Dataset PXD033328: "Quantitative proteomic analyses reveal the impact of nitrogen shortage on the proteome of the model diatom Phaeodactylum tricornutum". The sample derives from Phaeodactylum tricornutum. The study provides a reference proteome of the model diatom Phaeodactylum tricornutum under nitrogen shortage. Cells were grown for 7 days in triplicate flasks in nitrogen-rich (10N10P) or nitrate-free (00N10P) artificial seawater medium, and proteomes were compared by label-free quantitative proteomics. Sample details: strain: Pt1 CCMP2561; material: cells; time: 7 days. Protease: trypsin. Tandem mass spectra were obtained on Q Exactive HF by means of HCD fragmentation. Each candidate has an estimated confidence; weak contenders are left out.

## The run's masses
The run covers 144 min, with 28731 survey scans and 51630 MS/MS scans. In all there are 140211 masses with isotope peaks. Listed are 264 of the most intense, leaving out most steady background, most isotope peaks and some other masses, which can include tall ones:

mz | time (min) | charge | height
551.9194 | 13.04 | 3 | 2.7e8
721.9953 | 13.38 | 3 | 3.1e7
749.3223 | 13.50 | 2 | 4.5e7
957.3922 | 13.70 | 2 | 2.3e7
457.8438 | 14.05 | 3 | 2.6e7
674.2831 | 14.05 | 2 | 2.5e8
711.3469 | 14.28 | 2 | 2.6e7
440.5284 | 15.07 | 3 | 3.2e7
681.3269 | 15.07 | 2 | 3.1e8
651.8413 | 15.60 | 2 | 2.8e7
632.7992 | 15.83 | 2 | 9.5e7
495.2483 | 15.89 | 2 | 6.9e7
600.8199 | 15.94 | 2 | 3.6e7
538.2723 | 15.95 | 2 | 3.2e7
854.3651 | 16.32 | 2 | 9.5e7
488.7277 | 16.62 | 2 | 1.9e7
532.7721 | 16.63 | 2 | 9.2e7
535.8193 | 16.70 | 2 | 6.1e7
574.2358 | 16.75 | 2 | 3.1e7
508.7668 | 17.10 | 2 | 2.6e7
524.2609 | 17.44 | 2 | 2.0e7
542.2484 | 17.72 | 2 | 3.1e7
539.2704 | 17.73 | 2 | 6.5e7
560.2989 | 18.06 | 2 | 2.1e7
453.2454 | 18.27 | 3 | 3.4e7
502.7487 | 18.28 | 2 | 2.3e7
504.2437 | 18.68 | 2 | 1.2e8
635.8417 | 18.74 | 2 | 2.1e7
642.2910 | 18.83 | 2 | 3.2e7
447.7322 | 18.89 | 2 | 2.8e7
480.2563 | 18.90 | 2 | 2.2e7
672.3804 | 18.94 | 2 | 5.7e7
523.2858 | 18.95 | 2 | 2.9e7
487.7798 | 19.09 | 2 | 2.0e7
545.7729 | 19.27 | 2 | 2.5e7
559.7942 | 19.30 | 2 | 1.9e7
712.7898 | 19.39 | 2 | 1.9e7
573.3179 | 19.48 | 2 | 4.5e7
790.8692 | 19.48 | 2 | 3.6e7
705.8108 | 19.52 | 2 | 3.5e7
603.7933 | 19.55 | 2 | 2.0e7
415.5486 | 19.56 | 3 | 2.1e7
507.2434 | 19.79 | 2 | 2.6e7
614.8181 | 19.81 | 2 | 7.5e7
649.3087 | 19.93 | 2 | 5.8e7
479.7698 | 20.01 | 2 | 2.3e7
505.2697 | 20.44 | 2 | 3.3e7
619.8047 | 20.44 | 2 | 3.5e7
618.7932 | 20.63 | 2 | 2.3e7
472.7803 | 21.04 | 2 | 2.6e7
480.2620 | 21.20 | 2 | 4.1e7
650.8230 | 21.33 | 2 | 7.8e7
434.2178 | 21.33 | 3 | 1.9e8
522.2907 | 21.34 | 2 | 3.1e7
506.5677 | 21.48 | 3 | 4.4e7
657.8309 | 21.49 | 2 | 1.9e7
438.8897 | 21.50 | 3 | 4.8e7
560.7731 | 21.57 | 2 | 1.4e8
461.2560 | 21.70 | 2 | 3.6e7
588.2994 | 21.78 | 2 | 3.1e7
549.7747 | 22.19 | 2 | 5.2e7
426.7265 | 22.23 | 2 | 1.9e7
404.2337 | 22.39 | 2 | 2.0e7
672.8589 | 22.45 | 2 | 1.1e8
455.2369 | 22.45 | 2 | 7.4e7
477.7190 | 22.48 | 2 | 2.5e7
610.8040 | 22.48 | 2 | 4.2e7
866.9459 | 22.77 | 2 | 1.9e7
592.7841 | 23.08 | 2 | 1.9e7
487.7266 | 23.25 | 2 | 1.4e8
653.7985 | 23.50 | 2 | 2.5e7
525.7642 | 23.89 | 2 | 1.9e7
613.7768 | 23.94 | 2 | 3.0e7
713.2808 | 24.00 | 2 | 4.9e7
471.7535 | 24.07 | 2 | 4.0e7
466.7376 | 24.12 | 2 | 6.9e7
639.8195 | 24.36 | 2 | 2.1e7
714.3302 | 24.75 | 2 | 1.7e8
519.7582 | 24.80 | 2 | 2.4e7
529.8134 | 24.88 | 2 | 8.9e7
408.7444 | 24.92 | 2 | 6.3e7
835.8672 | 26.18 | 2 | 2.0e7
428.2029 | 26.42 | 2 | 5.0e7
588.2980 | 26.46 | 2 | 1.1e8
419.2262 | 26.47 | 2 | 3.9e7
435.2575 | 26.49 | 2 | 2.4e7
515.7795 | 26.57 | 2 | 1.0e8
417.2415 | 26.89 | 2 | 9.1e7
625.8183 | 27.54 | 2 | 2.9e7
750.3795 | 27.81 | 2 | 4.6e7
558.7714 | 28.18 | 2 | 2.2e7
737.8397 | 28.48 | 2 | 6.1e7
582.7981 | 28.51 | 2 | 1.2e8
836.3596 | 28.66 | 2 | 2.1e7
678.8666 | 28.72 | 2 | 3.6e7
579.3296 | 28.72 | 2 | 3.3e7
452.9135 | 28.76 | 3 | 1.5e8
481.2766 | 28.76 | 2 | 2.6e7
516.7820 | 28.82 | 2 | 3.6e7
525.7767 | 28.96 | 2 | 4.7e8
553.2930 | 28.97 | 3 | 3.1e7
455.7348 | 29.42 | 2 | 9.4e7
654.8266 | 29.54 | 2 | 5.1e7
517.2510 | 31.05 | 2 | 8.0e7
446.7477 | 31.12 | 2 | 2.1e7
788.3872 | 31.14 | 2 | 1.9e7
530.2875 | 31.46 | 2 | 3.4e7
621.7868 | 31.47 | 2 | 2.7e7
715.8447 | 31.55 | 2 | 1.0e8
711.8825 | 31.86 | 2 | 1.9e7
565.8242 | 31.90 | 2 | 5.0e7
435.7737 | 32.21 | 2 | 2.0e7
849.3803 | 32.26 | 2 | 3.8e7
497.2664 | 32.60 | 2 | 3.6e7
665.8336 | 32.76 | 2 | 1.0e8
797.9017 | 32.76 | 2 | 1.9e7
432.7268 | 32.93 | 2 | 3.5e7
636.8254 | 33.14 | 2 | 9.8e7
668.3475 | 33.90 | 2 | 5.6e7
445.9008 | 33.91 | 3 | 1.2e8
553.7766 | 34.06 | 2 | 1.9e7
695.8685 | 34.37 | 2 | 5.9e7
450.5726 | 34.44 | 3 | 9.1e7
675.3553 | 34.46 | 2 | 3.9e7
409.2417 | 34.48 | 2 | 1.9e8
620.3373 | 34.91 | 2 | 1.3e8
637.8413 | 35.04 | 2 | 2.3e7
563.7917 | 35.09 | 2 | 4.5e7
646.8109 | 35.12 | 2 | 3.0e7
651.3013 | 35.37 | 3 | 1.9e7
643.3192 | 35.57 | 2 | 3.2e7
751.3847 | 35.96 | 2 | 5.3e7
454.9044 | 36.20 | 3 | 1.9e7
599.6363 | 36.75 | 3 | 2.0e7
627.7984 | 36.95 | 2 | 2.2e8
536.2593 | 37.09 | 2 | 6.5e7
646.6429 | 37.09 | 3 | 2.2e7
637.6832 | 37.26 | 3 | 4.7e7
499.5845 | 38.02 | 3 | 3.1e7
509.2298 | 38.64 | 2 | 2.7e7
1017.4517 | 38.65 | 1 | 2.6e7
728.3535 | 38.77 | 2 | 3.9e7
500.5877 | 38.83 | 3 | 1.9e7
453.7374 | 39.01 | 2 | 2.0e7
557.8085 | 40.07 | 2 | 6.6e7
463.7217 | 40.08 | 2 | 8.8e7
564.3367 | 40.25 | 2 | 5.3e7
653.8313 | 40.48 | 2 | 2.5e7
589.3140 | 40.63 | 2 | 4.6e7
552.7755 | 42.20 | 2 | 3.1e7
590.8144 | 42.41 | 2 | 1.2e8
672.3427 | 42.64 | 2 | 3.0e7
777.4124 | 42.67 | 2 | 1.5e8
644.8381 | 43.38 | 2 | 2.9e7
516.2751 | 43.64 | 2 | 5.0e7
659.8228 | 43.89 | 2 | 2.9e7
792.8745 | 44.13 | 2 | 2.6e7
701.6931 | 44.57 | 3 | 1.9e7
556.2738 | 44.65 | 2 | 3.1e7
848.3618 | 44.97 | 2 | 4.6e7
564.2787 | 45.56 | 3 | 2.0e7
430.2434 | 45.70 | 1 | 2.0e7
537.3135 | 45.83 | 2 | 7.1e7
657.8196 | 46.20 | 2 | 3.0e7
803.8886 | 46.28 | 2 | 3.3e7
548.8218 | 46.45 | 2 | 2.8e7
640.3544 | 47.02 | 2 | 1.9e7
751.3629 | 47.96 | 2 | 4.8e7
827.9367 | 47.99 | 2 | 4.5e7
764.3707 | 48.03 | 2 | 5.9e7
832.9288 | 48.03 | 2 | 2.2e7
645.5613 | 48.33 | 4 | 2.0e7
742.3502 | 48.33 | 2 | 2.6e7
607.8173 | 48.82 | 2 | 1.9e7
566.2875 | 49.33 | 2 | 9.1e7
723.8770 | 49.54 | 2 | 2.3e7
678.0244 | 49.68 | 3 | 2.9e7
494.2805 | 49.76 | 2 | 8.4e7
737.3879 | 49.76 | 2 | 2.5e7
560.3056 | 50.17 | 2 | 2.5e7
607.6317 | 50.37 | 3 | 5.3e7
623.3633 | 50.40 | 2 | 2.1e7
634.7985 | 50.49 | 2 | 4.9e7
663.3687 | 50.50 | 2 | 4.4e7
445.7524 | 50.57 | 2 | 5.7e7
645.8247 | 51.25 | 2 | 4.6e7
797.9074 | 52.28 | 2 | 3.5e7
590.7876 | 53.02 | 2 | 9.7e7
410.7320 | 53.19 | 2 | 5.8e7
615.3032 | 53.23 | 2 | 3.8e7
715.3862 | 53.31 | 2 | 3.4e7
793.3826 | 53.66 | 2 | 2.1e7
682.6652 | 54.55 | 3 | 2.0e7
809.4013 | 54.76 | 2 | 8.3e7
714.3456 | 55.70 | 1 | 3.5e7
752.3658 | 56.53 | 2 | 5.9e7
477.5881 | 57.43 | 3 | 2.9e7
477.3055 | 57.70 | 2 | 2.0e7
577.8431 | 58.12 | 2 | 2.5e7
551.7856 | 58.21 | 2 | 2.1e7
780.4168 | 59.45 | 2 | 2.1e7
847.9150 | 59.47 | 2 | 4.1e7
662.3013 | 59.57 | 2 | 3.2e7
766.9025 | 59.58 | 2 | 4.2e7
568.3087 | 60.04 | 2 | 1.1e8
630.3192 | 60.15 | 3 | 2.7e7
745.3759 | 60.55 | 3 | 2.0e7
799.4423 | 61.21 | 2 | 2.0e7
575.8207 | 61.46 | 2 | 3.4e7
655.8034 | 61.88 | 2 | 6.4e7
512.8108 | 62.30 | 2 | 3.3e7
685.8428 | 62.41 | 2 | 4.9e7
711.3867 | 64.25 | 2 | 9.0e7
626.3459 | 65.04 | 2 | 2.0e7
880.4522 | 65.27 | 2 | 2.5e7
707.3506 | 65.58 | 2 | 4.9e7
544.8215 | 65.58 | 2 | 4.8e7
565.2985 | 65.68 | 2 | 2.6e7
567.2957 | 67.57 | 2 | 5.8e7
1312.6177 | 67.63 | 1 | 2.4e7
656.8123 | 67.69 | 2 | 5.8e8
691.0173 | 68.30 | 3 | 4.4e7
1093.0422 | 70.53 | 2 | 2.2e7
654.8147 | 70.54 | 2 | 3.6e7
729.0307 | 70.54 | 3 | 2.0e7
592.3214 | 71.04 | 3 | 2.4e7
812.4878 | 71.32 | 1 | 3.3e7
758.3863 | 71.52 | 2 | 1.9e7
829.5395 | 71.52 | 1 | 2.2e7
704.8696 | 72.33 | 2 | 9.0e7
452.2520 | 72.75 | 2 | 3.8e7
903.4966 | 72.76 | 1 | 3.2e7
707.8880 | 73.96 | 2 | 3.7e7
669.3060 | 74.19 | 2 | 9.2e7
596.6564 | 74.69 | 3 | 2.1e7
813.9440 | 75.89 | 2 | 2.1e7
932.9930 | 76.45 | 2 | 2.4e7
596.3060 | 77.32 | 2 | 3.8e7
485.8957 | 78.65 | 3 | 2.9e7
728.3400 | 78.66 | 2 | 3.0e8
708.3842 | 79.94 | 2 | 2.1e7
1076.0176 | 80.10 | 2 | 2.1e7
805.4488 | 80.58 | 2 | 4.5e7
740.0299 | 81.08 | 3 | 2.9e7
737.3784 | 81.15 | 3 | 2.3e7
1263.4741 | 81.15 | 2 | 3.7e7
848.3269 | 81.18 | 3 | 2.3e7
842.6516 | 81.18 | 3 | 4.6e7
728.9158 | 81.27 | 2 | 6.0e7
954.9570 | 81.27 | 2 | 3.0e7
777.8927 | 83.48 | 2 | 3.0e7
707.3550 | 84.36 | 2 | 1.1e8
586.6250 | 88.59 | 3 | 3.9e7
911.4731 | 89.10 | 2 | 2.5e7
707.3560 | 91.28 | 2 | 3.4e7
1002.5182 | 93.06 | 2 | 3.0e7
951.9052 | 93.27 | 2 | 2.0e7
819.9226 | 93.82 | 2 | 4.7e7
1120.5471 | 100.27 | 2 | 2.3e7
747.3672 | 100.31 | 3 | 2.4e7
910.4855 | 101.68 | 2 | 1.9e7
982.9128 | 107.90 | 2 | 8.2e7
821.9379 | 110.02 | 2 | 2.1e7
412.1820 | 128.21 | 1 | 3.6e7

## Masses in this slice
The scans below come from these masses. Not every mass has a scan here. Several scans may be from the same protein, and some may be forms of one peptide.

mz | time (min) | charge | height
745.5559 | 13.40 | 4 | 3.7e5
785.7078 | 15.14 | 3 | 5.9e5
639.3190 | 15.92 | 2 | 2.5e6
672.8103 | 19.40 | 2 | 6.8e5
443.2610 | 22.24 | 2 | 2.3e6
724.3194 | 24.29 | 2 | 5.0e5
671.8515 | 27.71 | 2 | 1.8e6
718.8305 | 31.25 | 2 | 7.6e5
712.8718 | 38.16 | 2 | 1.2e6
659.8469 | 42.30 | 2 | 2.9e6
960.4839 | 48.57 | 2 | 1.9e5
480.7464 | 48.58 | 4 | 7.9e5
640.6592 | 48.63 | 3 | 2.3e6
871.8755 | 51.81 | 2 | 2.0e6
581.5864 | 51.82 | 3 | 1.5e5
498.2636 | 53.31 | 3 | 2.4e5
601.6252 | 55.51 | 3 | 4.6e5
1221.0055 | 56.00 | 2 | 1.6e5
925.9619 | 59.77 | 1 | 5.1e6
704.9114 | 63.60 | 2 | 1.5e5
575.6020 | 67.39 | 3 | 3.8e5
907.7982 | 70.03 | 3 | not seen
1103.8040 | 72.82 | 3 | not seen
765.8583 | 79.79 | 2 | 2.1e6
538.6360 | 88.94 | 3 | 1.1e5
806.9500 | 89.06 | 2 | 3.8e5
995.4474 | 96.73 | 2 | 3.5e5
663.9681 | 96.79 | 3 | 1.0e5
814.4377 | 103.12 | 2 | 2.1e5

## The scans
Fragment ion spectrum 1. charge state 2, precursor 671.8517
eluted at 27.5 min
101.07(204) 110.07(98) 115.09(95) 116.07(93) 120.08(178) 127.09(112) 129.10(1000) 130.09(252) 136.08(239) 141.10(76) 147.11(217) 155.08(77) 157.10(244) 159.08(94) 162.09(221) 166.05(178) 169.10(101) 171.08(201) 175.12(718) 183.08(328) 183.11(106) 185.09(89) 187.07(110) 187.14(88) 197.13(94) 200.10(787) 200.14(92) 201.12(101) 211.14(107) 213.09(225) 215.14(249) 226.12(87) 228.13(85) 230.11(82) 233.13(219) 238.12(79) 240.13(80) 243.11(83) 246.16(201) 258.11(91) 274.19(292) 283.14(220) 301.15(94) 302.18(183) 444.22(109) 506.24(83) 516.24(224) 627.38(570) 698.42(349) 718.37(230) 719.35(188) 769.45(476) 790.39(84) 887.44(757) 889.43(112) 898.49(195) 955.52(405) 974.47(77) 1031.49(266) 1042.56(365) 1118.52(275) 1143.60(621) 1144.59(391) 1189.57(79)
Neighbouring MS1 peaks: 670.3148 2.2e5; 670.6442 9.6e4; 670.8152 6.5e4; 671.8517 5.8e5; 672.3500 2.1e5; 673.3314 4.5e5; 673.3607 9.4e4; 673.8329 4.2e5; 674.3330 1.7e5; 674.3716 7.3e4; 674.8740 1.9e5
First choice: AQTSGEAAPILER
ID confidence: high
Source protein: CHORD domain-containing protein (PTTT1_LOCUS38897, A0A8J9TTU7)
Marked peaks: [(101.07, "imm. Q"), (175.12, "y1"), (183.08, "b2-17"), (200.10, "b2"), (240.13, "AAP internal"), (258.11, "GEA internal"), (283.14, "b3-18"), (301.15, "b3"), (627.38, "y5"), (698.42, "y6"), (769.45, "y7"), (898.49, "y8"), (955.52, "y9"), (1042.56, "y10"), (1143.60, "y11")]

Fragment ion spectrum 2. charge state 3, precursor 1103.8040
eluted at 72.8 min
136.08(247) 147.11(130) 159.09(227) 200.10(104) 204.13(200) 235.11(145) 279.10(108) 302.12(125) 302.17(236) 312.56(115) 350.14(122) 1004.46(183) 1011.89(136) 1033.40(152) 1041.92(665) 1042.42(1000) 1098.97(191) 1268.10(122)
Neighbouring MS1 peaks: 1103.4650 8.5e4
First choice: AYDWETFQAIPGC(+57.02)ETGTC(+57.02)TDVREEGDDGK with an M+2 precursor
ID confidence: low
Source protein: CHORD domain-containing protein (PTTT1_LOCUS38897, A0A8J9TTU7), if the peptide is right
Marked peaks: [(136.08, "imm. Y"), (147.11, "y1"), (159.09, "imm. W"), (200.10, "QA internal"), (204.13, "y2"), (235.11, "b2"), (279.10, "YD internal"), (302.12, "y6-17(2+)"), (350.14, "b3"), (1004.46, "y9"), (1033.40, "y19-17(2+)"), (1041.92, "y19(2+)"), (1042.42, "y19(2+)+i")]

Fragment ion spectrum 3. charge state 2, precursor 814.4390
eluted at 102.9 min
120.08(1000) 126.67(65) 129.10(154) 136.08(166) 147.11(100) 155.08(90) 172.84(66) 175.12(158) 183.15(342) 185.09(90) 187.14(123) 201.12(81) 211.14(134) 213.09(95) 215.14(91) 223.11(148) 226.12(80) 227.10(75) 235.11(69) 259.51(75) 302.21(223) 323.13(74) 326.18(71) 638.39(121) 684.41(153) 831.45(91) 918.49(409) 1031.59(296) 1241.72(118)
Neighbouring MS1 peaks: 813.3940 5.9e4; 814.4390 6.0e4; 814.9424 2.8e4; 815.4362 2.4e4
First choice: EAADPLISFPIGLER
ID confidence: fairly high
Source protein: Regulatory proteasome non-atpase subunit 12 (RPN12, B7FZY2)
Marked peaks: [(120.08, "imm. F"), (175.12, "y1"), (183.15, "PL-28 internal"), (185.09, "DP-28 internal"), (201.12, "IS internal"), (211.14, "PL internal"), (213.09, "DP internal"), (235.11, "SF internal"), (684.41, "y6"), (1031.59, "y9"), (1241.72, "y11")]

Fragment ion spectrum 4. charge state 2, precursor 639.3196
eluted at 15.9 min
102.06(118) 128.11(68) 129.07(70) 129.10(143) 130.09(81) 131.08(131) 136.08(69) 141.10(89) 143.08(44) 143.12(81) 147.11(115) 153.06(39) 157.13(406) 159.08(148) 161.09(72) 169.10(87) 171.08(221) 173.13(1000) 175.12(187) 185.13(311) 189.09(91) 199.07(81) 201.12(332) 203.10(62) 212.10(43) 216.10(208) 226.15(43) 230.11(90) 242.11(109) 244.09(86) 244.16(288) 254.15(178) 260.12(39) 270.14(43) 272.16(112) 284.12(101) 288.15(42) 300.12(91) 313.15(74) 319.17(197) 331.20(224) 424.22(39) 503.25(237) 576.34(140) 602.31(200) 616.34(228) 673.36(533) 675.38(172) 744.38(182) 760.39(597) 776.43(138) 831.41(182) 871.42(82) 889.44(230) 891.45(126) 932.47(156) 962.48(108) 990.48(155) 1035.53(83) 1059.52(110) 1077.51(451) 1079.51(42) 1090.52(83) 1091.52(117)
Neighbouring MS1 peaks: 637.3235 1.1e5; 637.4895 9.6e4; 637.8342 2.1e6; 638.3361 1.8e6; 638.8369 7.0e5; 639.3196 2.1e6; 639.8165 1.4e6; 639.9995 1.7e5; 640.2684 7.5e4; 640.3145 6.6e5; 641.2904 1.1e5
First choice: SISTESGPTVSGR
ID confidence: high
Source protein: CHORD domain-containing protein (PTTT1_LOCUS38897, A0A8J9TTU7)
Marked peaks: [(102.06, "imm. E"), (161.09, "ST-28 internal"), (171.08, "ST-18 internal"), (173.13, "a2"), (175.12, "y1"), (189.09, "ST internal"), (201.12, "b2"), (242.11, "SGP internal"), (270.14, "b3-18"), (288.15, "b3"), (319.17, "y3"), (616.34, "y6"), (673.36, "y7"), (760.39, "y8"), (871.42, "y9-18"), (889.44, "y9"), (990.48, "y10"), (1077.51, "y11")]

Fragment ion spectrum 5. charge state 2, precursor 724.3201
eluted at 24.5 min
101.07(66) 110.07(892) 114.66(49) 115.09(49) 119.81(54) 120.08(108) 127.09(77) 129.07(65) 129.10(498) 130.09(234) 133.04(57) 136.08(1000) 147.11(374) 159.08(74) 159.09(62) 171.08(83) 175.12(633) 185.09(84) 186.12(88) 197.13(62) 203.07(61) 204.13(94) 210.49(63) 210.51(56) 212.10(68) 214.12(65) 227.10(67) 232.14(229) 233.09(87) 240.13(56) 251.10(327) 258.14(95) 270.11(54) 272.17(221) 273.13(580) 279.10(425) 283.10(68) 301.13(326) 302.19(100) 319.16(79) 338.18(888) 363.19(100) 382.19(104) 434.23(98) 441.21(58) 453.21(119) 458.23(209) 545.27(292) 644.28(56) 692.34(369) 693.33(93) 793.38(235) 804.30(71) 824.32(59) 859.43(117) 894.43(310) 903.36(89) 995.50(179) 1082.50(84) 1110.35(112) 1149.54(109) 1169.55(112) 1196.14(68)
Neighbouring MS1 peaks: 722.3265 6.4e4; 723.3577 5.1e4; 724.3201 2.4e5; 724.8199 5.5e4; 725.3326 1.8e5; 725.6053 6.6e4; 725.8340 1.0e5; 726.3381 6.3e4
First choice: YDSSTTTFSPEGR
ID confidence: high
Source protein: Proteasome subunit alpha type (PTTT1_LOCUS1431, A0A8J9X2E4)
Marked peaks: [(120.08, "imm. F"), (136.08, "imm. Y"), (175.12, "y1"), (232.14, "y2"), (251.10, "a2"), (279.10, "b2"), (441.21, "y4-17"), (458.23, "y4"), (545.27, "y5"), (692.34, "y6"), (793.38, "y7"), (894.43, "y8"), (903.36, "b8"), (995.50, "y9"), (1082.50, "y10"), (1169.55, "y11")]

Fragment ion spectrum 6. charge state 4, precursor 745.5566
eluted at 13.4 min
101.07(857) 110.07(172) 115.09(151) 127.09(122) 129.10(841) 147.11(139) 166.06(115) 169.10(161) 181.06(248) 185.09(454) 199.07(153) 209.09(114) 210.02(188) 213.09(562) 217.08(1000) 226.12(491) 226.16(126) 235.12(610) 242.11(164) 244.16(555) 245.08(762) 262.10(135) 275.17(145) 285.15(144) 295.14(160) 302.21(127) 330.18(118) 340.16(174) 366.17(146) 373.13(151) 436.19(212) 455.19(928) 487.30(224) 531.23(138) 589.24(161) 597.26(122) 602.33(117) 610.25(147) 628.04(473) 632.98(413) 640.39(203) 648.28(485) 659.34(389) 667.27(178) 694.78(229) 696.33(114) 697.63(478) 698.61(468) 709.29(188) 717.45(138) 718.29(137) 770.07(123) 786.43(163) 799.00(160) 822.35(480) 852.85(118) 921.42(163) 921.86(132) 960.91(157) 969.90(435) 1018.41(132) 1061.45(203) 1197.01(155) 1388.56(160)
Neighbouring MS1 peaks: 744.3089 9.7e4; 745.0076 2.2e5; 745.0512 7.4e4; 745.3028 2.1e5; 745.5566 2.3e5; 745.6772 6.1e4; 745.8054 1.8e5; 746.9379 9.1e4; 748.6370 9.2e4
First choice: DEQPDPQNDPHTNTPDDGDDDGDRSPK with an M+2 precursor
ID confidence: fairly high
Source protein: Uncharacterized protein (PHATRDRAFT_50441, B7GE47)
Marked peaks: [(101.07, "imm. Q"), (110.07, "imm. H"), (129.10, "y1-18"), (147.11, "y1"), (217.08, "a2"), (226.16, "y2-18"), (244.16, "y2"), (245.08, "b2"), (330.18, "y6(2+)"), (373.13, "b3"), (436.19, "y8-18(2+)"), (455.19, "DPQN internal"), (487.30, "y4"), (531.23, "y10(2+)"), (602.33, "y5"), (659.34, "y6"), (667.27, "PDPQND internal"), (694.78, "y13(2+)"), (852.85, "y16(2+)"), (960.91, "y18-18(2+)"), (969.90, "y18(2+)"), (1018.41, "y19-18(2+)"), (1061.45, "y10"), (1197.01, "y22(2+)"), (1388.56, "y13")]

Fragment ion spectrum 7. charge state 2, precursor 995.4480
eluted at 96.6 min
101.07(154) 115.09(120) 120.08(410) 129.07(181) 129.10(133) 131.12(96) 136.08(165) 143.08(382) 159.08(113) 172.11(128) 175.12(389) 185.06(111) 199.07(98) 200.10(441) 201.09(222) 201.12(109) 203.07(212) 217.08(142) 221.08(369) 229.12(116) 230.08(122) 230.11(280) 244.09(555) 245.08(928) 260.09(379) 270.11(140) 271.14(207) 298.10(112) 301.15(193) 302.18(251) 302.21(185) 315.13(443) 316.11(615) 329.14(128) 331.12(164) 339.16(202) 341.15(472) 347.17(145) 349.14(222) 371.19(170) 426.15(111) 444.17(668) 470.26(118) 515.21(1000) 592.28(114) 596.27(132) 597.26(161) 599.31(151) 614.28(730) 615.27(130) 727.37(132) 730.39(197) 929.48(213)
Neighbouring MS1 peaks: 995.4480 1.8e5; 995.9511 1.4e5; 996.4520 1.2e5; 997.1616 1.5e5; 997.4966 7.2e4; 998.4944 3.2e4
First choice: DEAQAVLEQVEAESAAAGDS
ID confidence: fairly high
Source protein: Proteasome subunit alpha type (PTTT1_LOCUS1431, A0A8J9X2E4)
Marked peaks: [(101.07, "imm. Q"), (115.09, "AA-28 internal"), (129.07, "AG internal"), (143.08, "AA internal"), (159.08, "SA internal"), (172.11, "AQ-28 internal"), (200.10, "AQ internal"), (201.09, "EA internal"), (201.12, "VE-28 internal"), (203.07, "y2-18"), (217.08, "a2"), (221.08, "y2"), (229.12, "VE internal"), (230.11, "SAA internal"), (244.09, "AGD internal"), (245.08, "b2"), (260.09, "y3-18"), (271.14, "AQA internal"), (298.10, "b3-18"), (301.15, "SAAA internal"), (315.13, "AAGD internal"), (316.11, "b3"), (331.12, "y4-18"), (349.14, "y4"), (371.19, "LEQ internal"), (444.17, "b4"), (515.21, "b5"), (596.27, "b6-18"), (597.26, "b6-17"), (614.28, "b6"), (727.37, "b7")]

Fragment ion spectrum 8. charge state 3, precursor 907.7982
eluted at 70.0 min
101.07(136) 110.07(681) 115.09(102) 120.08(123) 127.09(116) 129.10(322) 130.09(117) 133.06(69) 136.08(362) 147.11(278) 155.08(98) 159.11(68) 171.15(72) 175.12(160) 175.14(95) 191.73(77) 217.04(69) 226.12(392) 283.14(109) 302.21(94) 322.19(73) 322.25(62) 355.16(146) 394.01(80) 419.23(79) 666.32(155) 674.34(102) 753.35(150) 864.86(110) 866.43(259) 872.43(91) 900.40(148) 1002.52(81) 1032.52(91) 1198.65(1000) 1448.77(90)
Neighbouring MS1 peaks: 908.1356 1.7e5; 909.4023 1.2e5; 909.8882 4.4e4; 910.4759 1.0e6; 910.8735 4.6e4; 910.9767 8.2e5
First choice: VGPQEFTVASDAAHIPVQSEVNQAVK
ID confidence: low
Source protein: VWFA domain-containing protein (PHATR_46842, B5Y3Y2), if the peptide is right
Marked peaks: [(101.07, "imm. Q"), (110.07, "imm. H"), (120.08, "imm. F"), (127.09, "GP-28 internal"), (129.10, "a2"), (130.09, "y1-17"), (147.11, "y1"), (155.08, "GP internal"), (159.11, "y3(2+)"), (226.12, "PQ internal"), (283.14, "GPQ internal"), (322.19, "AHI internal"), (355.16, "PQE internal"), (419.23, "FTVA internal"), (1002.52, "y9"), (1032.52, "b20(2+)"), (1198.65, "y11"), (1448.77, "y13")]

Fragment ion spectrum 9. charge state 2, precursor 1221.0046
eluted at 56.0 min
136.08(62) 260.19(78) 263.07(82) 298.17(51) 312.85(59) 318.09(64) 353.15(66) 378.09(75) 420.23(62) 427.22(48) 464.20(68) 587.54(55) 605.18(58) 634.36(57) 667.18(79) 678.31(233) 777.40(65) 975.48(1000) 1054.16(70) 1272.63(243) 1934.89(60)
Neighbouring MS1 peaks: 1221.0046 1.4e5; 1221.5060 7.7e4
First choice: DSSDDM(+15.99)AEGDEPTVPTVEEC(+57.02)LK with an M+1 precursor
ID confidence: fairly high
Source protein: Proteasome subunit alpha type (PTTT1_LOCUS1431, A0A8J9X2E4)
Marked peaks: [(260.19, "y2"), (263.07, "DM(+15.99) internal"), (318.09, "SDD internal"), (378.09, "DDM(+15.99) internal"), (420.23, "y3"), (427.22, "EPTV internal"), (667.18, "b6"), (678.31, "y5"), (975.48, "y8"), (1272.63, "y11")]

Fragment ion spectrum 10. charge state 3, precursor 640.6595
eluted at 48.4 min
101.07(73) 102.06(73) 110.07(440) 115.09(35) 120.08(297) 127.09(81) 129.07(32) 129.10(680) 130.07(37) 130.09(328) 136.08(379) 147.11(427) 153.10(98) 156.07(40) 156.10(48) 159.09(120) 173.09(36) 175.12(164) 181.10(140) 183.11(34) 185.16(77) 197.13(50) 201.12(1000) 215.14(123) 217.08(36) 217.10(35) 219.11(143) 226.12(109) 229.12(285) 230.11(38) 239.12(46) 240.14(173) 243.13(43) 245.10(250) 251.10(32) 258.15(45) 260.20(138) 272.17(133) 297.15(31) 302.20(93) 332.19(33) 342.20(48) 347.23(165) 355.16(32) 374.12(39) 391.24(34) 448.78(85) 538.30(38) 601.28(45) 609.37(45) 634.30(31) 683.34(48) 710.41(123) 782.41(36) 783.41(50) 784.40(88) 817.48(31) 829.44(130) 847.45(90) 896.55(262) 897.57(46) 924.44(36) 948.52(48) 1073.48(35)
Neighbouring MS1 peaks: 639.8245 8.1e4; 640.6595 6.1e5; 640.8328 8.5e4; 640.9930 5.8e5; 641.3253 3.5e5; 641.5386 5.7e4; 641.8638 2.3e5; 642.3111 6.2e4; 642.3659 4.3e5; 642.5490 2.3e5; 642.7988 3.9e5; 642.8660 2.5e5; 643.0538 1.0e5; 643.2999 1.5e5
First choice: DIEKDEELTHTYVSLK
ID confidence: high
Source protein: SET domain-containing protein (PTTT1_LOCUS2406, A0A8J9SDH3)
Marked peaks: [(102.06, "imm. E"), (110.07, "imm. H"), (129.10, "y1-18"), (130.09, "y1-17"), (136.08, "imm. Y"), (147.11, "y1"), (201.12, "a2"), (215.14, "y4-17(2+)"), (229.12, "b2"), (239.12, "TH internal"), (240.14, "EK-18 internal"), (243.13, "IE internal"), (258.15, "EK internal"), (260.20, "y2"), (347.23, "y3"), (374.12, "DEE internal"), (601.28, "b5"), (609.37, "y5"), (710.41, "y6"), (847.45, "y7"), (948.52, "y8"), (1073.48, "b9")]

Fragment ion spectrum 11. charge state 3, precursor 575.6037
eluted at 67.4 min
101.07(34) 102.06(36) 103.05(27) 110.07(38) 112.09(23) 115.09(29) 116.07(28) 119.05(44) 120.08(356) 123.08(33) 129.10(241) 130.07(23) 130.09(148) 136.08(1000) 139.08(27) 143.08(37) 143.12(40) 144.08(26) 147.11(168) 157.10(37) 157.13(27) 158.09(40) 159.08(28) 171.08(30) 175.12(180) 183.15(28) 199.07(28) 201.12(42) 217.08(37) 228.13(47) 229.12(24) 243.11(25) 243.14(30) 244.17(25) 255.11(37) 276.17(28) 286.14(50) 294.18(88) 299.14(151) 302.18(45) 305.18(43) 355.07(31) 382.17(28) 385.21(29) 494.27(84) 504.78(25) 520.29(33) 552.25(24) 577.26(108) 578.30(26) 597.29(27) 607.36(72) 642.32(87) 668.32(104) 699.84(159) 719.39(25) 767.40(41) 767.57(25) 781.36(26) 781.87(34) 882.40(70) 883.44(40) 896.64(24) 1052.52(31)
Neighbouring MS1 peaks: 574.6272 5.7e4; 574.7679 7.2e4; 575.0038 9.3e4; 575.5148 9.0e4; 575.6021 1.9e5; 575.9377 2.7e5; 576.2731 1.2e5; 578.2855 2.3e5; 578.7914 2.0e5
First choice: YYDEDRFEIFATR
ID confidence: high
Source protein: SET domain-containing protein (PTTT1_LOCUS2406, A0A8J9SDH3)
Marked peaks: [(102.06, "imm. E"), (112.09, "imm. R-17"), (120.08, "imm. F"), (136.08, "imm. Y"), (158.09, "y1-17"), (175.12, "y1"), (276.17, "y2"), (299.14, "a2"), (494.27, "y4"), (520.29, "y8(2+)"), (607.36, "y5"), (642.32, "y10(2+)"), (699.84, "y11(2+)"), (781.36, "y12(2+)"), (781.87, "y12(2+)+i")]

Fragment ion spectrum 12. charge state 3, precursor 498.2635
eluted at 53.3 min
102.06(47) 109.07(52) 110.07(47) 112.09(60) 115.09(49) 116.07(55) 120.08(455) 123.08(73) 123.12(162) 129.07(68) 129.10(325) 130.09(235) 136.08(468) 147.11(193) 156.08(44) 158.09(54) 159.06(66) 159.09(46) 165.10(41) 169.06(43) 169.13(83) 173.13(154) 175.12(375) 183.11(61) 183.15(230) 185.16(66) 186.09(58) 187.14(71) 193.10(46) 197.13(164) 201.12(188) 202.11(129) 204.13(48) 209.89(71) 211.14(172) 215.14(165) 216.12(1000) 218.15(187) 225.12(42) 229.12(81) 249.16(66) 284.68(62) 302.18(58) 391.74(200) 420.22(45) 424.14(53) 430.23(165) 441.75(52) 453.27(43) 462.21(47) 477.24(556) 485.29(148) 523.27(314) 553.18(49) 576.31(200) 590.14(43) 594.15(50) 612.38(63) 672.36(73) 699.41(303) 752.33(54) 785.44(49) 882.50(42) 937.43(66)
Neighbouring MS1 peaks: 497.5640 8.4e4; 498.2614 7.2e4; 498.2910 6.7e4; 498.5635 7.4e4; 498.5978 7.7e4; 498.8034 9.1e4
First choice: LTVELDDALPHNR
ID confidence: fairly high
Source protein: Uncharacterized protein (PHATRDRAFT_50441, B7GE47)
Marked peaks: [(102.06, "imm. E"), (110.07, "imm. H"), (112.09, "imm. R-17"), (158.09, "y1-17"), (175.12, "y1"), (187.14, "a2"), (197.13, "b2-18"), (215.14, "b2"), (523.27, "y4"), (937.43, "y8")]

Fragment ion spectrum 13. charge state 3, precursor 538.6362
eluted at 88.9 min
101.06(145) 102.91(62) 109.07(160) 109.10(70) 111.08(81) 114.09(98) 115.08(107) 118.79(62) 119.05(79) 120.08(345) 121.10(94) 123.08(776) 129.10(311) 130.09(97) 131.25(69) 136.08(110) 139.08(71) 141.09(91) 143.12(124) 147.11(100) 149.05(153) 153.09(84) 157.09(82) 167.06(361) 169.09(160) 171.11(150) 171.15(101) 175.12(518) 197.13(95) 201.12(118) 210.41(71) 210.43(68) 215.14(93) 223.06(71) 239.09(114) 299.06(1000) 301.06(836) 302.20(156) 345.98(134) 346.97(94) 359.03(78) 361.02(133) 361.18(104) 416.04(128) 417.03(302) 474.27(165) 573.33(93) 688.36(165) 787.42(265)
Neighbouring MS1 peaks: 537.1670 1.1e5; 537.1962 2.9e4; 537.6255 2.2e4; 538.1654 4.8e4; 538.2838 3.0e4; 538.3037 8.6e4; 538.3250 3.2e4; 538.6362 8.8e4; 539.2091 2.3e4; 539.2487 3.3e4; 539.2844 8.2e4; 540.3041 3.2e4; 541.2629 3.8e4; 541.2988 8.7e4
First choice: VALASDAVVVDVIADR with an M+1 precursor
ID confidence: fairly high
Source protein: CHORD domain-containing protein (PTTT1_LOCUS38897, A0A8J9TTU7)
Marked peaks: [(143.12, "a2"), (171.11, "b2"), (175.12, "y1"), (361.18, "y3"), (474.27, "y4"), (688.36, "y6"), (787.42, "y7")]

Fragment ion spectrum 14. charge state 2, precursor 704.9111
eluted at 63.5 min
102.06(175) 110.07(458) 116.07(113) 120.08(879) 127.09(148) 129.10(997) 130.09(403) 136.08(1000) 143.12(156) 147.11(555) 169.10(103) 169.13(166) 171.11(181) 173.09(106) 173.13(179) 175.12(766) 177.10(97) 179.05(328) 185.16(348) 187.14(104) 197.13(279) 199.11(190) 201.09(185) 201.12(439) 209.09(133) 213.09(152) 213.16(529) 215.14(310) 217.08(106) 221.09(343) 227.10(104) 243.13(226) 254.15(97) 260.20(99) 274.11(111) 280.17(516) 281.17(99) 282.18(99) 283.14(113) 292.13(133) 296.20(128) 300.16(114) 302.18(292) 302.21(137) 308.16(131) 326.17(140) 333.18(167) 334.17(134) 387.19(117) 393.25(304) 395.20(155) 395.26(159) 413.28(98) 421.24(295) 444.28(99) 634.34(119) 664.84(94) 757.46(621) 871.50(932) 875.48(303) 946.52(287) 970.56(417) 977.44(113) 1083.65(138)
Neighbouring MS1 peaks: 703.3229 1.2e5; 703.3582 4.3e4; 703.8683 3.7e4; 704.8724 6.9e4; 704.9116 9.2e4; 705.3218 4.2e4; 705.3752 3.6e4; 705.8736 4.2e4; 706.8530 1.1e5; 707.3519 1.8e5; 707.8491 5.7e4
First choice: EPVLVNPTVTLAR
ID confidence: fairly high
Source protein: GCK domain-containing protein (PHATRDRAFT_48984, B7G939)
Marked peaks: [(102.06, "a1"), (175.12, "y1"), (199.11, "a2"), (209.09, "b2-18"), (227.10, "b2"), (308.16, "b3-18"), (326.17, "b3"), (421.24, "b4-18"), (757.46, "y7"), (871.50, "y8"), (970.56, "y9"), (1083.65, "y10")]

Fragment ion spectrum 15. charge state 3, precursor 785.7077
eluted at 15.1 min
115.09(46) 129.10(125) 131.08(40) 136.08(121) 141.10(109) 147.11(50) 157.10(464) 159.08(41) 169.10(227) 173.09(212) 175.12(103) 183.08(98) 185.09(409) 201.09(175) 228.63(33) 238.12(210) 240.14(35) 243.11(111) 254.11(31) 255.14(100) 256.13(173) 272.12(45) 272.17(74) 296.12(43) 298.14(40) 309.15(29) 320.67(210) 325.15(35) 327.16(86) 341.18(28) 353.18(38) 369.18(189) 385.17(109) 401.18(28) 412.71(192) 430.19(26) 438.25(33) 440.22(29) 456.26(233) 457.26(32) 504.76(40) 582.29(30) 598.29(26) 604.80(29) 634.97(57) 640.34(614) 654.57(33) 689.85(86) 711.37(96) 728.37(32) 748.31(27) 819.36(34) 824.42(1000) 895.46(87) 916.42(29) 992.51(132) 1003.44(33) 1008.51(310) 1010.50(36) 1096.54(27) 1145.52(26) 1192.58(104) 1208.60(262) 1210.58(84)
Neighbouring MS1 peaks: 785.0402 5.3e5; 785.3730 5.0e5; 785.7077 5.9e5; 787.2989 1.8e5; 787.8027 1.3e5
First choice: not identified

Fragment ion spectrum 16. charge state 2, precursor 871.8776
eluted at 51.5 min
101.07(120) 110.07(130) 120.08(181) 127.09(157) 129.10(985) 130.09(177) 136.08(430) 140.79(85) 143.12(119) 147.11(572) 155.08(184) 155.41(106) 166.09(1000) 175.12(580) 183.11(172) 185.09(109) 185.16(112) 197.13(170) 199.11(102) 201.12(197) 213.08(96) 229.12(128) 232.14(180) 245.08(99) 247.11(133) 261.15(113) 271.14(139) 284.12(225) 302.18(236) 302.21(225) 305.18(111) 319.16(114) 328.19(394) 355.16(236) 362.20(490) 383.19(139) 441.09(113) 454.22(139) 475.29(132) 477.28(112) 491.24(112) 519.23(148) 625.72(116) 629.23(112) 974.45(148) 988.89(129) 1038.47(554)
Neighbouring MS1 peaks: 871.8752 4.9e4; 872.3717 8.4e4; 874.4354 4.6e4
First choice: VM(+15.99)DDDIGFDDEIGSAK
ID confidence: fairly high
Source protein: C2 domain-containing protein (PTTT1_LOCUS33088, A0A8J9X5Q9)
Marked peaks: [(120.08, "imm. F"), (129.10, "y1-18"), (130.09, "y1-17"), (147.11, "y1"), (183.11, "b2-64"), (201.12, "y2-17"), (247.11, "b2"), (305.18, "y3"), (362.20, "y4"), (475.29, "y5"), (491.24, "y9(2+)"), (1038.47, "y10")]

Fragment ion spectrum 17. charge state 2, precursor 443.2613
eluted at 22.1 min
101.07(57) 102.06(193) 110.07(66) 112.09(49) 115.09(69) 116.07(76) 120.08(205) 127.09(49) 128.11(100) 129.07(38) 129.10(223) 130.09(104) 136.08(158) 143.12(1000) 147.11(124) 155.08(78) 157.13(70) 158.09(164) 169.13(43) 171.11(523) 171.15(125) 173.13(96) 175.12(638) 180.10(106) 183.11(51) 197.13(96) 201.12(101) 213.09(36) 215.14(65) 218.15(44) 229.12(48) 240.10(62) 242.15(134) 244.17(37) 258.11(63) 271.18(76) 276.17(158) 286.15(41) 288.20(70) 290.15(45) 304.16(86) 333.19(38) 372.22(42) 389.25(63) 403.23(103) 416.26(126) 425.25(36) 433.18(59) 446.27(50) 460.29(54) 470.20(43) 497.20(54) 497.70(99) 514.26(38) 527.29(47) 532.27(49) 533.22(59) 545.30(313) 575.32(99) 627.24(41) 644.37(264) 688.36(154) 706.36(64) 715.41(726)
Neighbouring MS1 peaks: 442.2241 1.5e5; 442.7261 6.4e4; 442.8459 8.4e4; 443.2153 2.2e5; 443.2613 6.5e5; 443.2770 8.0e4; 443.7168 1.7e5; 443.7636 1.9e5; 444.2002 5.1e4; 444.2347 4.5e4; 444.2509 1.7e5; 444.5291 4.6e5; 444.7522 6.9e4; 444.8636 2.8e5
First choice: AVAVEQLR
ID confidence: high
Source protein: CHORD domain-containing protein (PTTT1_LOCUS38897, A0A8J9TTU7)
Marked peaks: [(101.07, "imm. Q"), (102.06, "imm. E"), (112.09, "imm. R-17"), (143.12, "a2"), (158.09, "y1-17"), (171.11, "b2"), (175.12, "y1"), (201.12, "VE-28 internal"), (229.12, "VE internal"), (240.10, "EQ-18 internal"), (242.15, "b3"), (258.11, "EQ internal"), (271.18, "y2-17"), (288.20, "y2"), (416.26, "y3"), (527.29, "y4-18"), (545.30, "y4"), (644.37, "y5"), (715.41, "y6")]

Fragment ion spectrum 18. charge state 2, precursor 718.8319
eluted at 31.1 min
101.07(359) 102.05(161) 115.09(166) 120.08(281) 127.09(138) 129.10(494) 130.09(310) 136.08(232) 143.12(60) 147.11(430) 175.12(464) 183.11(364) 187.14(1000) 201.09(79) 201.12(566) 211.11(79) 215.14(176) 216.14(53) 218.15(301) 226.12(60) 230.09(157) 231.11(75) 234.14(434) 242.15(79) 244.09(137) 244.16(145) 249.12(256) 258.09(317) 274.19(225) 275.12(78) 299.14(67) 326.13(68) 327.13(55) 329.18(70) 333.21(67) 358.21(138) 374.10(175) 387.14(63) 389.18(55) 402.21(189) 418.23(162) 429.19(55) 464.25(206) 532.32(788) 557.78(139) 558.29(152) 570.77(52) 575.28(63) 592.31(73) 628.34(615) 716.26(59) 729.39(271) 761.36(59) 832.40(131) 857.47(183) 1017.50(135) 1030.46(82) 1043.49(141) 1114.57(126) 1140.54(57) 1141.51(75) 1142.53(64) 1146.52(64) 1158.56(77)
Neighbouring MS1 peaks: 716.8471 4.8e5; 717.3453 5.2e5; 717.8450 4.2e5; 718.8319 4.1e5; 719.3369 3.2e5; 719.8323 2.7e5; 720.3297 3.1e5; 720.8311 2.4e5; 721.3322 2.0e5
First choice: TLQDM(+15.99)ADEVAEAK
ID confidence: high
Source protein: CHORD domain-containing protein (PTTT1_LOCUS38897, A0A8J9TTU7)
Marked peaks: [(101.07, "imm. Q"), (102.05, "imm. E"), (129.10, "y1-18"), (130.09, "y1-17"), (147.11, "y1"), (187.14, "a2"), (201.12, "y2-17"), (215.14, "b2"), (218.15, "y2"), (329.18, "y3-18"), (418.23, "y4"), (761.36, "y7"), (832.40, "y8")]

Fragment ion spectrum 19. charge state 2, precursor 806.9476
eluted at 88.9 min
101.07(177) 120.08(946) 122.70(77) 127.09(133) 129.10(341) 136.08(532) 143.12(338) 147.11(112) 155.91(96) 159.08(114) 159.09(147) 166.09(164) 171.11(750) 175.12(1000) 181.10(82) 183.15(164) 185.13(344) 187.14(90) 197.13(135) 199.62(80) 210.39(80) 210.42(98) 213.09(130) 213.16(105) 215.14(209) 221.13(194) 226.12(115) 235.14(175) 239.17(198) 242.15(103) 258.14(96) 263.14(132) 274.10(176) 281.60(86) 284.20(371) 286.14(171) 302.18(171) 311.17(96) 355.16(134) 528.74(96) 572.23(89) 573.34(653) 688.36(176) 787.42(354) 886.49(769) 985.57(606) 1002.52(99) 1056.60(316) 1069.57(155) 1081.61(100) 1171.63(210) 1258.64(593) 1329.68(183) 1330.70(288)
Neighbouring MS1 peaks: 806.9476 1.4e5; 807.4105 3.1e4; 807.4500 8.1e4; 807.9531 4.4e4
First choice: VALASDAVVVDVIADR
ID confidence: high
Source protein: CHORD domain-containing protein (PTTT1_LOCUS38897, A0A8J9TTU7)
Marked peaks: [(143.12, "a2"), (159.08, "AS internal"), (171.11, "b2"), (175.12, "y1"), (185.13, "AL internal"), (213.16, "VI internal"), (274.10, "ASD internal"), (284.20, "b3"), (286.14, "DAV internal"), (573.34, "y5"), (688.36, "y6"), (787.42, "y7"), (886.49, "y8"), (985.57, "y9"), (1056.60, "y10"), (1171.63, "y11"), (1258.64, "y12"), (1329.68, "y13")]

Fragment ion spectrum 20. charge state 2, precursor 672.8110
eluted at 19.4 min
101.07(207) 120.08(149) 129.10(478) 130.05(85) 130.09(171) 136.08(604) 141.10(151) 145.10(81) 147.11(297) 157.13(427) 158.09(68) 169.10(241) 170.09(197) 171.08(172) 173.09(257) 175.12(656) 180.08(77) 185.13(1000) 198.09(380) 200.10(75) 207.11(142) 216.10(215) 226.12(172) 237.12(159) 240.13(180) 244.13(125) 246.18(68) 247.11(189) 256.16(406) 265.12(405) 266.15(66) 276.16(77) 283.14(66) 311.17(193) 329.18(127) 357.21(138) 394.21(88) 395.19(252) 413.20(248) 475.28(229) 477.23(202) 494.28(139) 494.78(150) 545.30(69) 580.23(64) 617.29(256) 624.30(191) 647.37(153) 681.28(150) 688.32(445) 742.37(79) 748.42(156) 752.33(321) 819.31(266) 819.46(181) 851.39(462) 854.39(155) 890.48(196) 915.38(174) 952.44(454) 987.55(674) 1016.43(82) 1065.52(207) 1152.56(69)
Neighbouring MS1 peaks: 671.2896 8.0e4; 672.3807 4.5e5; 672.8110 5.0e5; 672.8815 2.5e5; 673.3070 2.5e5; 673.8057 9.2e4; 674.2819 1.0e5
First choice: QSLTYATEM(+15.99)ER
ID confidence: high
Source protein: Regulatory proteasome non-atpase subunit 12 (RPN12, B7FZY2)
Marked peaks: [(101.07, "a1"), (136.08, "imm. Y"), (158.09, "y1-17"), (175.12, "y1"), (198.09, "b2-18"), (216.10, "b2"), (311.17, "b3-18"), (329.18, "b3"), (413.20, "b4-17"), (580.23, "y4"), (681.28, "y5"), (688.32, "y6-64"), (752.33, "y6"), (851.39, "y7-64"), (915.38, "y7"), (952.44, "y8-64"), (1016.43, "y8"), (1065.52, "y9-64")]

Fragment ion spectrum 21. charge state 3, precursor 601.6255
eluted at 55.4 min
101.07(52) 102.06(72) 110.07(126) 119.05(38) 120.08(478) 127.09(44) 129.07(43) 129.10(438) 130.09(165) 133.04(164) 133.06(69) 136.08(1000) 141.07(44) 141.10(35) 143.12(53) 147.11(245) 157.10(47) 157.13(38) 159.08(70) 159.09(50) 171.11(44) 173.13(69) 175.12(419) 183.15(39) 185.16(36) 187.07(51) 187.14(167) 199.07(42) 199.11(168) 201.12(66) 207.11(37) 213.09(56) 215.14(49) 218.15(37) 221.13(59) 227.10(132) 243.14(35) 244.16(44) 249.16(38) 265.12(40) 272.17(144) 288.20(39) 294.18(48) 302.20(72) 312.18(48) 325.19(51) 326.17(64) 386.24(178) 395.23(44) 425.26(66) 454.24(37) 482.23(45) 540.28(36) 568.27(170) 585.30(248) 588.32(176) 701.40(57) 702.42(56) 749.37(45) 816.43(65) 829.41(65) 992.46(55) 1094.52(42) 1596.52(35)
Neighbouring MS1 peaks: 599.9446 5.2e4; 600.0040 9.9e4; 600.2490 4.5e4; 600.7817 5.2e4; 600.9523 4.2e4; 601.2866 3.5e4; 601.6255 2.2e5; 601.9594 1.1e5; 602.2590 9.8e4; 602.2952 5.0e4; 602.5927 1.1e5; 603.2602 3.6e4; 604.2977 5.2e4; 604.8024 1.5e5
First choice: KNDLNPEYGETFTFK
ID confidence: fairly high
Source protein: C2 domain-containing protein (PTTT1_LOCUS33088, A0A8J9X5Q9)
Marked peaks: [(102.06, "imm. E"), (120.08, "imm. F"), (129.10, "y1-18"), (130.09, "y1-17"), (136.08, "imm. Y"), (147.11, "y1"), (294.18, "y2"), (325.19, "LNP internal"), (395.23, "y3"), (568.27, "b5-17"), (585.30, "b5"), (829.41, "y7")]

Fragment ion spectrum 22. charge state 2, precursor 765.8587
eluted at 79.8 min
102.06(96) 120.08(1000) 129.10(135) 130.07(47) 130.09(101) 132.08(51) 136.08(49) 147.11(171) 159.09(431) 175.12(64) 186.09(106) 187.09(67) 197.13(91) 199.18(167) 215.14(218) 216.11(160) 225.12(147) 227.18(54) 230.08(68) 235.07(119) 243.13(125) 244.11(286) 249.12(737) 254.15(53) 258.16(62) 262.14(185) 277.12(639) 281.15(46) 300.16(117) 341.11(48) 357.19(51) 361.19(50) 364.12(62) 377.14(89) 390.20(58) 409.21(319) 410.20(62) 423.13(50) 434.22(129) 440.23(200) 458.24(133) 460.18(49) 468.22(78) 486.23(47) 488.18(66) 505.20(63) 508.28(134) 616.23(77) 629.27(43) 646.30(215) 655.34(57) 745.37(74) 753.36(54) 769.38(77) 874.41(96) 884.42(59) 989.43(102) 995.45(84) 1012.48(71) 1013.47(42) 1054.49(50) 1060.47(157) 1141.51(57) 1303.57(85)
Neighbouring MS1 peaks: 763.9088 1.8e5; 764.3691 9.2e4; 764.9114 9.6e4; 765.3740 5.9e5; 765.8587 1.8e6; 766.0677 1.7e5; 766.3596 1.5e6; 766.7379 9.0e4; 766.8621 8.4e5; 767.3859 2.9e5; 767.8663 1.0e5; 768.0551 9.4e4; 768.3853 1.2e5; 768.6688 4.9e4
First choice: FELEQDNFVFDK
ID confidence: high
Source protein: C2 domain-containing protein (PTTT1_LOCUS33088, A0A8J9X5Q9)
Marked peaks: [(102.06, "imm. E"), (120.08, "imm. F"), (129.10, "y1-18"), (130.09, "y1-17"), (147.11, "y1"), (215.14, "EL-28 internal"), (225.12, "EL-18 internal"), (230.08, "DN internal"), (243.13, "EL internal"), (249.12, "a2"), (262.14, "y2"), (277.12, "b2"), (361.19, "NFV internal"), (377.14, "DNF internal"), (390.20, "b3"), (409.21, "y3"), (505.20, "QDNF internal"), (508.28, "y4"), (655.34, "y5"), (769.38, "y6"), (884.42, "y7"), (995.45, "y8-17"), (1012.48, "y8"), (1141.51, "y9")]

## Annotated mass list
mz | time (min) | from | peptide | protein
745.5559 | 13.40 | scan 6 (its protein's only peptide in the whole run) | DEQPDPQNDPHTNTPDDGDDDGDRSPK with an M+2 precursor | Uncharacterized protein (B7GE47) (rests on one peptide)
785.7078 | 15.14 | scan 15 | unknown | -
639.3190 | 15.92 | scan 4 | SISTESGPTVSGR | CHORD domain-containing protein (A0A8J9TTU7)
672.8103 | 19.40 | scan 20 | QSLTYATEM(+15.99)ER | RPN12
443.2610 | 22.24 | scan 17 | AVAVEQLR | CHORD domain-containing protein (A0A8J9TTU7)
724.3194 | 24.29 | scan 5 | YDSSTTTFSPEGR | Proteasome subunit alpha type (A0A8J9X2E4)
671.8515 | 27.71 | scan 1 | AQTSGEAAPILER | CHORD domain-containing protein (A0A8J9TTU7)
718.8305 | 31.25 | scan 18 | TLQDM(+15.99)ADEVAEAK | CHORD domain-containing protein (A0A8J9TTU7)
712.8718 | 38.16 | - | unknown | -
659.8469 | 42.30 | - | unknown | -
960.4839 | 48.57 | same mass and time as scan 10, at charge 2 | DIEKDEELTHTYVSLK | SET domain-containing protein (A0A8J9SDH3)
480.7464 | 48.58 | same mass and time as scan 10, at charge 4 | DIEKDEELTHTYVSLK | SET domain-containing protein (A0A8J9SDH3)
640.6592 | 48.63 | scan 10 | DIEKDEELTHTYVSLK | SET domain-containing protein (A0A8J9SDH3)
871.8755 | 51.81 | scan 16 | VM(+15.99)DDDIGFDDEIGSAK | C2 domain-containing protein (A0A8J9X5Q9)
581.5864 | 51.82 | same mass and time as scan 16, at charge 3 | VM(+15.99)DDDIGFDDEIGSAK | C2 domain-containing protein (A0A8J9X5Q9)
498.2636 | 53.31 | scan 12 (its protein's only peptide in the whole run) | LTVELDDALPHNR | Uncharacterized protein (B7GE47) (rests on one peptide)
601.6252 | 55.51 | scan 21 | KNDLNPEYGETFTFK | C2 domain-containing protein (A0A8J9X5Q9)
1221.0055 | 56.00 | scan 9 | DSSDDM(+15.99)AEGDEPTVPTVEEC(+57.02)LK with an M+1 precursor | Proteasome subunit alpha type (A0A8J9X2E4)
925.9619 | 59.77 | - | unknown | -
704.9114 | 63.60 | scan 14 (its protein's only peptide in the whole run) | EPVLVNPTVTLAR | GCK domain-containing protein (B7G939) (rests on one peptide)
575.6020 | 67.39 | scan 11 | YYDEDRFEIFATR | SET domain-containing protein (A0A8J9SDH3)
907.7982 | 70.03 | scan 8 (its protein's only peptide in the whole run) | VGPQEFTVASDAAHIPVQSEVNQAVK (uncertain) | VWFA domain-containing protein (B5Y3Y2), if the peptide is right (rests on one peptide)
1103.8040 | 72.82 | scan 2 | AYDWETFQAIPGC(+57.02)ETGTC(+57.02)TDVREEGDDGK with an M+2 precursor (uncertain) | CHORD domain-containing protein (A0A8J9TTU7), if the peptide is right
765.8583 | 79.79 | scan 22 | FELEQDNFVFDK | C2 domain-containing protein (A0A8J9X5Q9)
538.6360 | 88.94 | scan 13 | VALASDAVVVDVIADR with an M+1 precursor | CHORD domain-containing protein (A0A8J9TTU7)
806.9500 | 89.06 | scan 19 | VALASDAVVVDVIADR | CHORD domain-containing protein (A0A8J9TTU7)
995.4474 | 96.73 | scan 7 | DEAQAVLEQVEAESAAAGDS | Proteasome subunit alpha type (A0A8J9X2E4)
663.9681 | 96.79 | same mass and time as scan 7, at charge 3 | DEAQAVLEQVEAESAAAGDS | Proteasome subunit alpha type (A0A8J9X2E4)
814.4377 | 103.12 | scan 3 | EAADPLISFPIGLER | RPN12

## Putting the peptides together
- Scans 1, 4, 13, 17, 18 and 19: 5 peptides of CHORD domain-containing protein (PTTT1_LOCUS38897, A0A8J9TTU7). These scans cover residues 65-93, 105-117, 226-238 and 292-299 of its 301 residues. Scan 2 may belong here too.
- Scans 3 and 20: 2 peptides of Regulatory proteasome non-atpase subunit 12 (RPN12, B7FZY2). These scans cover residues 118-132 and 236-246 of its 248 residues.
- Scans 5, 7 and 9: 3 peptides of Proteasome subunit alpha type (PTTT1_LOCUS1431, A0A8J9X2E4). These scans cover residues 5-17, 182-203 and 245-264 of its 264 residues.
- Scans 6 and 12: 2 peptides of Uncharacterized protein (PHATRDRAFT_50441, B7GE47). These scans cover residues 158-170 and 190-216 of its 776 residues.
- Scans 10 and 11: 2 peptides of SET domain-containing protein (PTTT1_LOCUS2406, A0A8J9SDH3). These scans cover residues 41-69 of its 86 residues.
- Scans 16, 21 and 22: 3 peptides of C2 domain-containing protein (PTTT1_LOCUS33088, A0A8J9X5Q9). These scans cover residues 29-40, 51-65 and 79-94 of its 139 residues.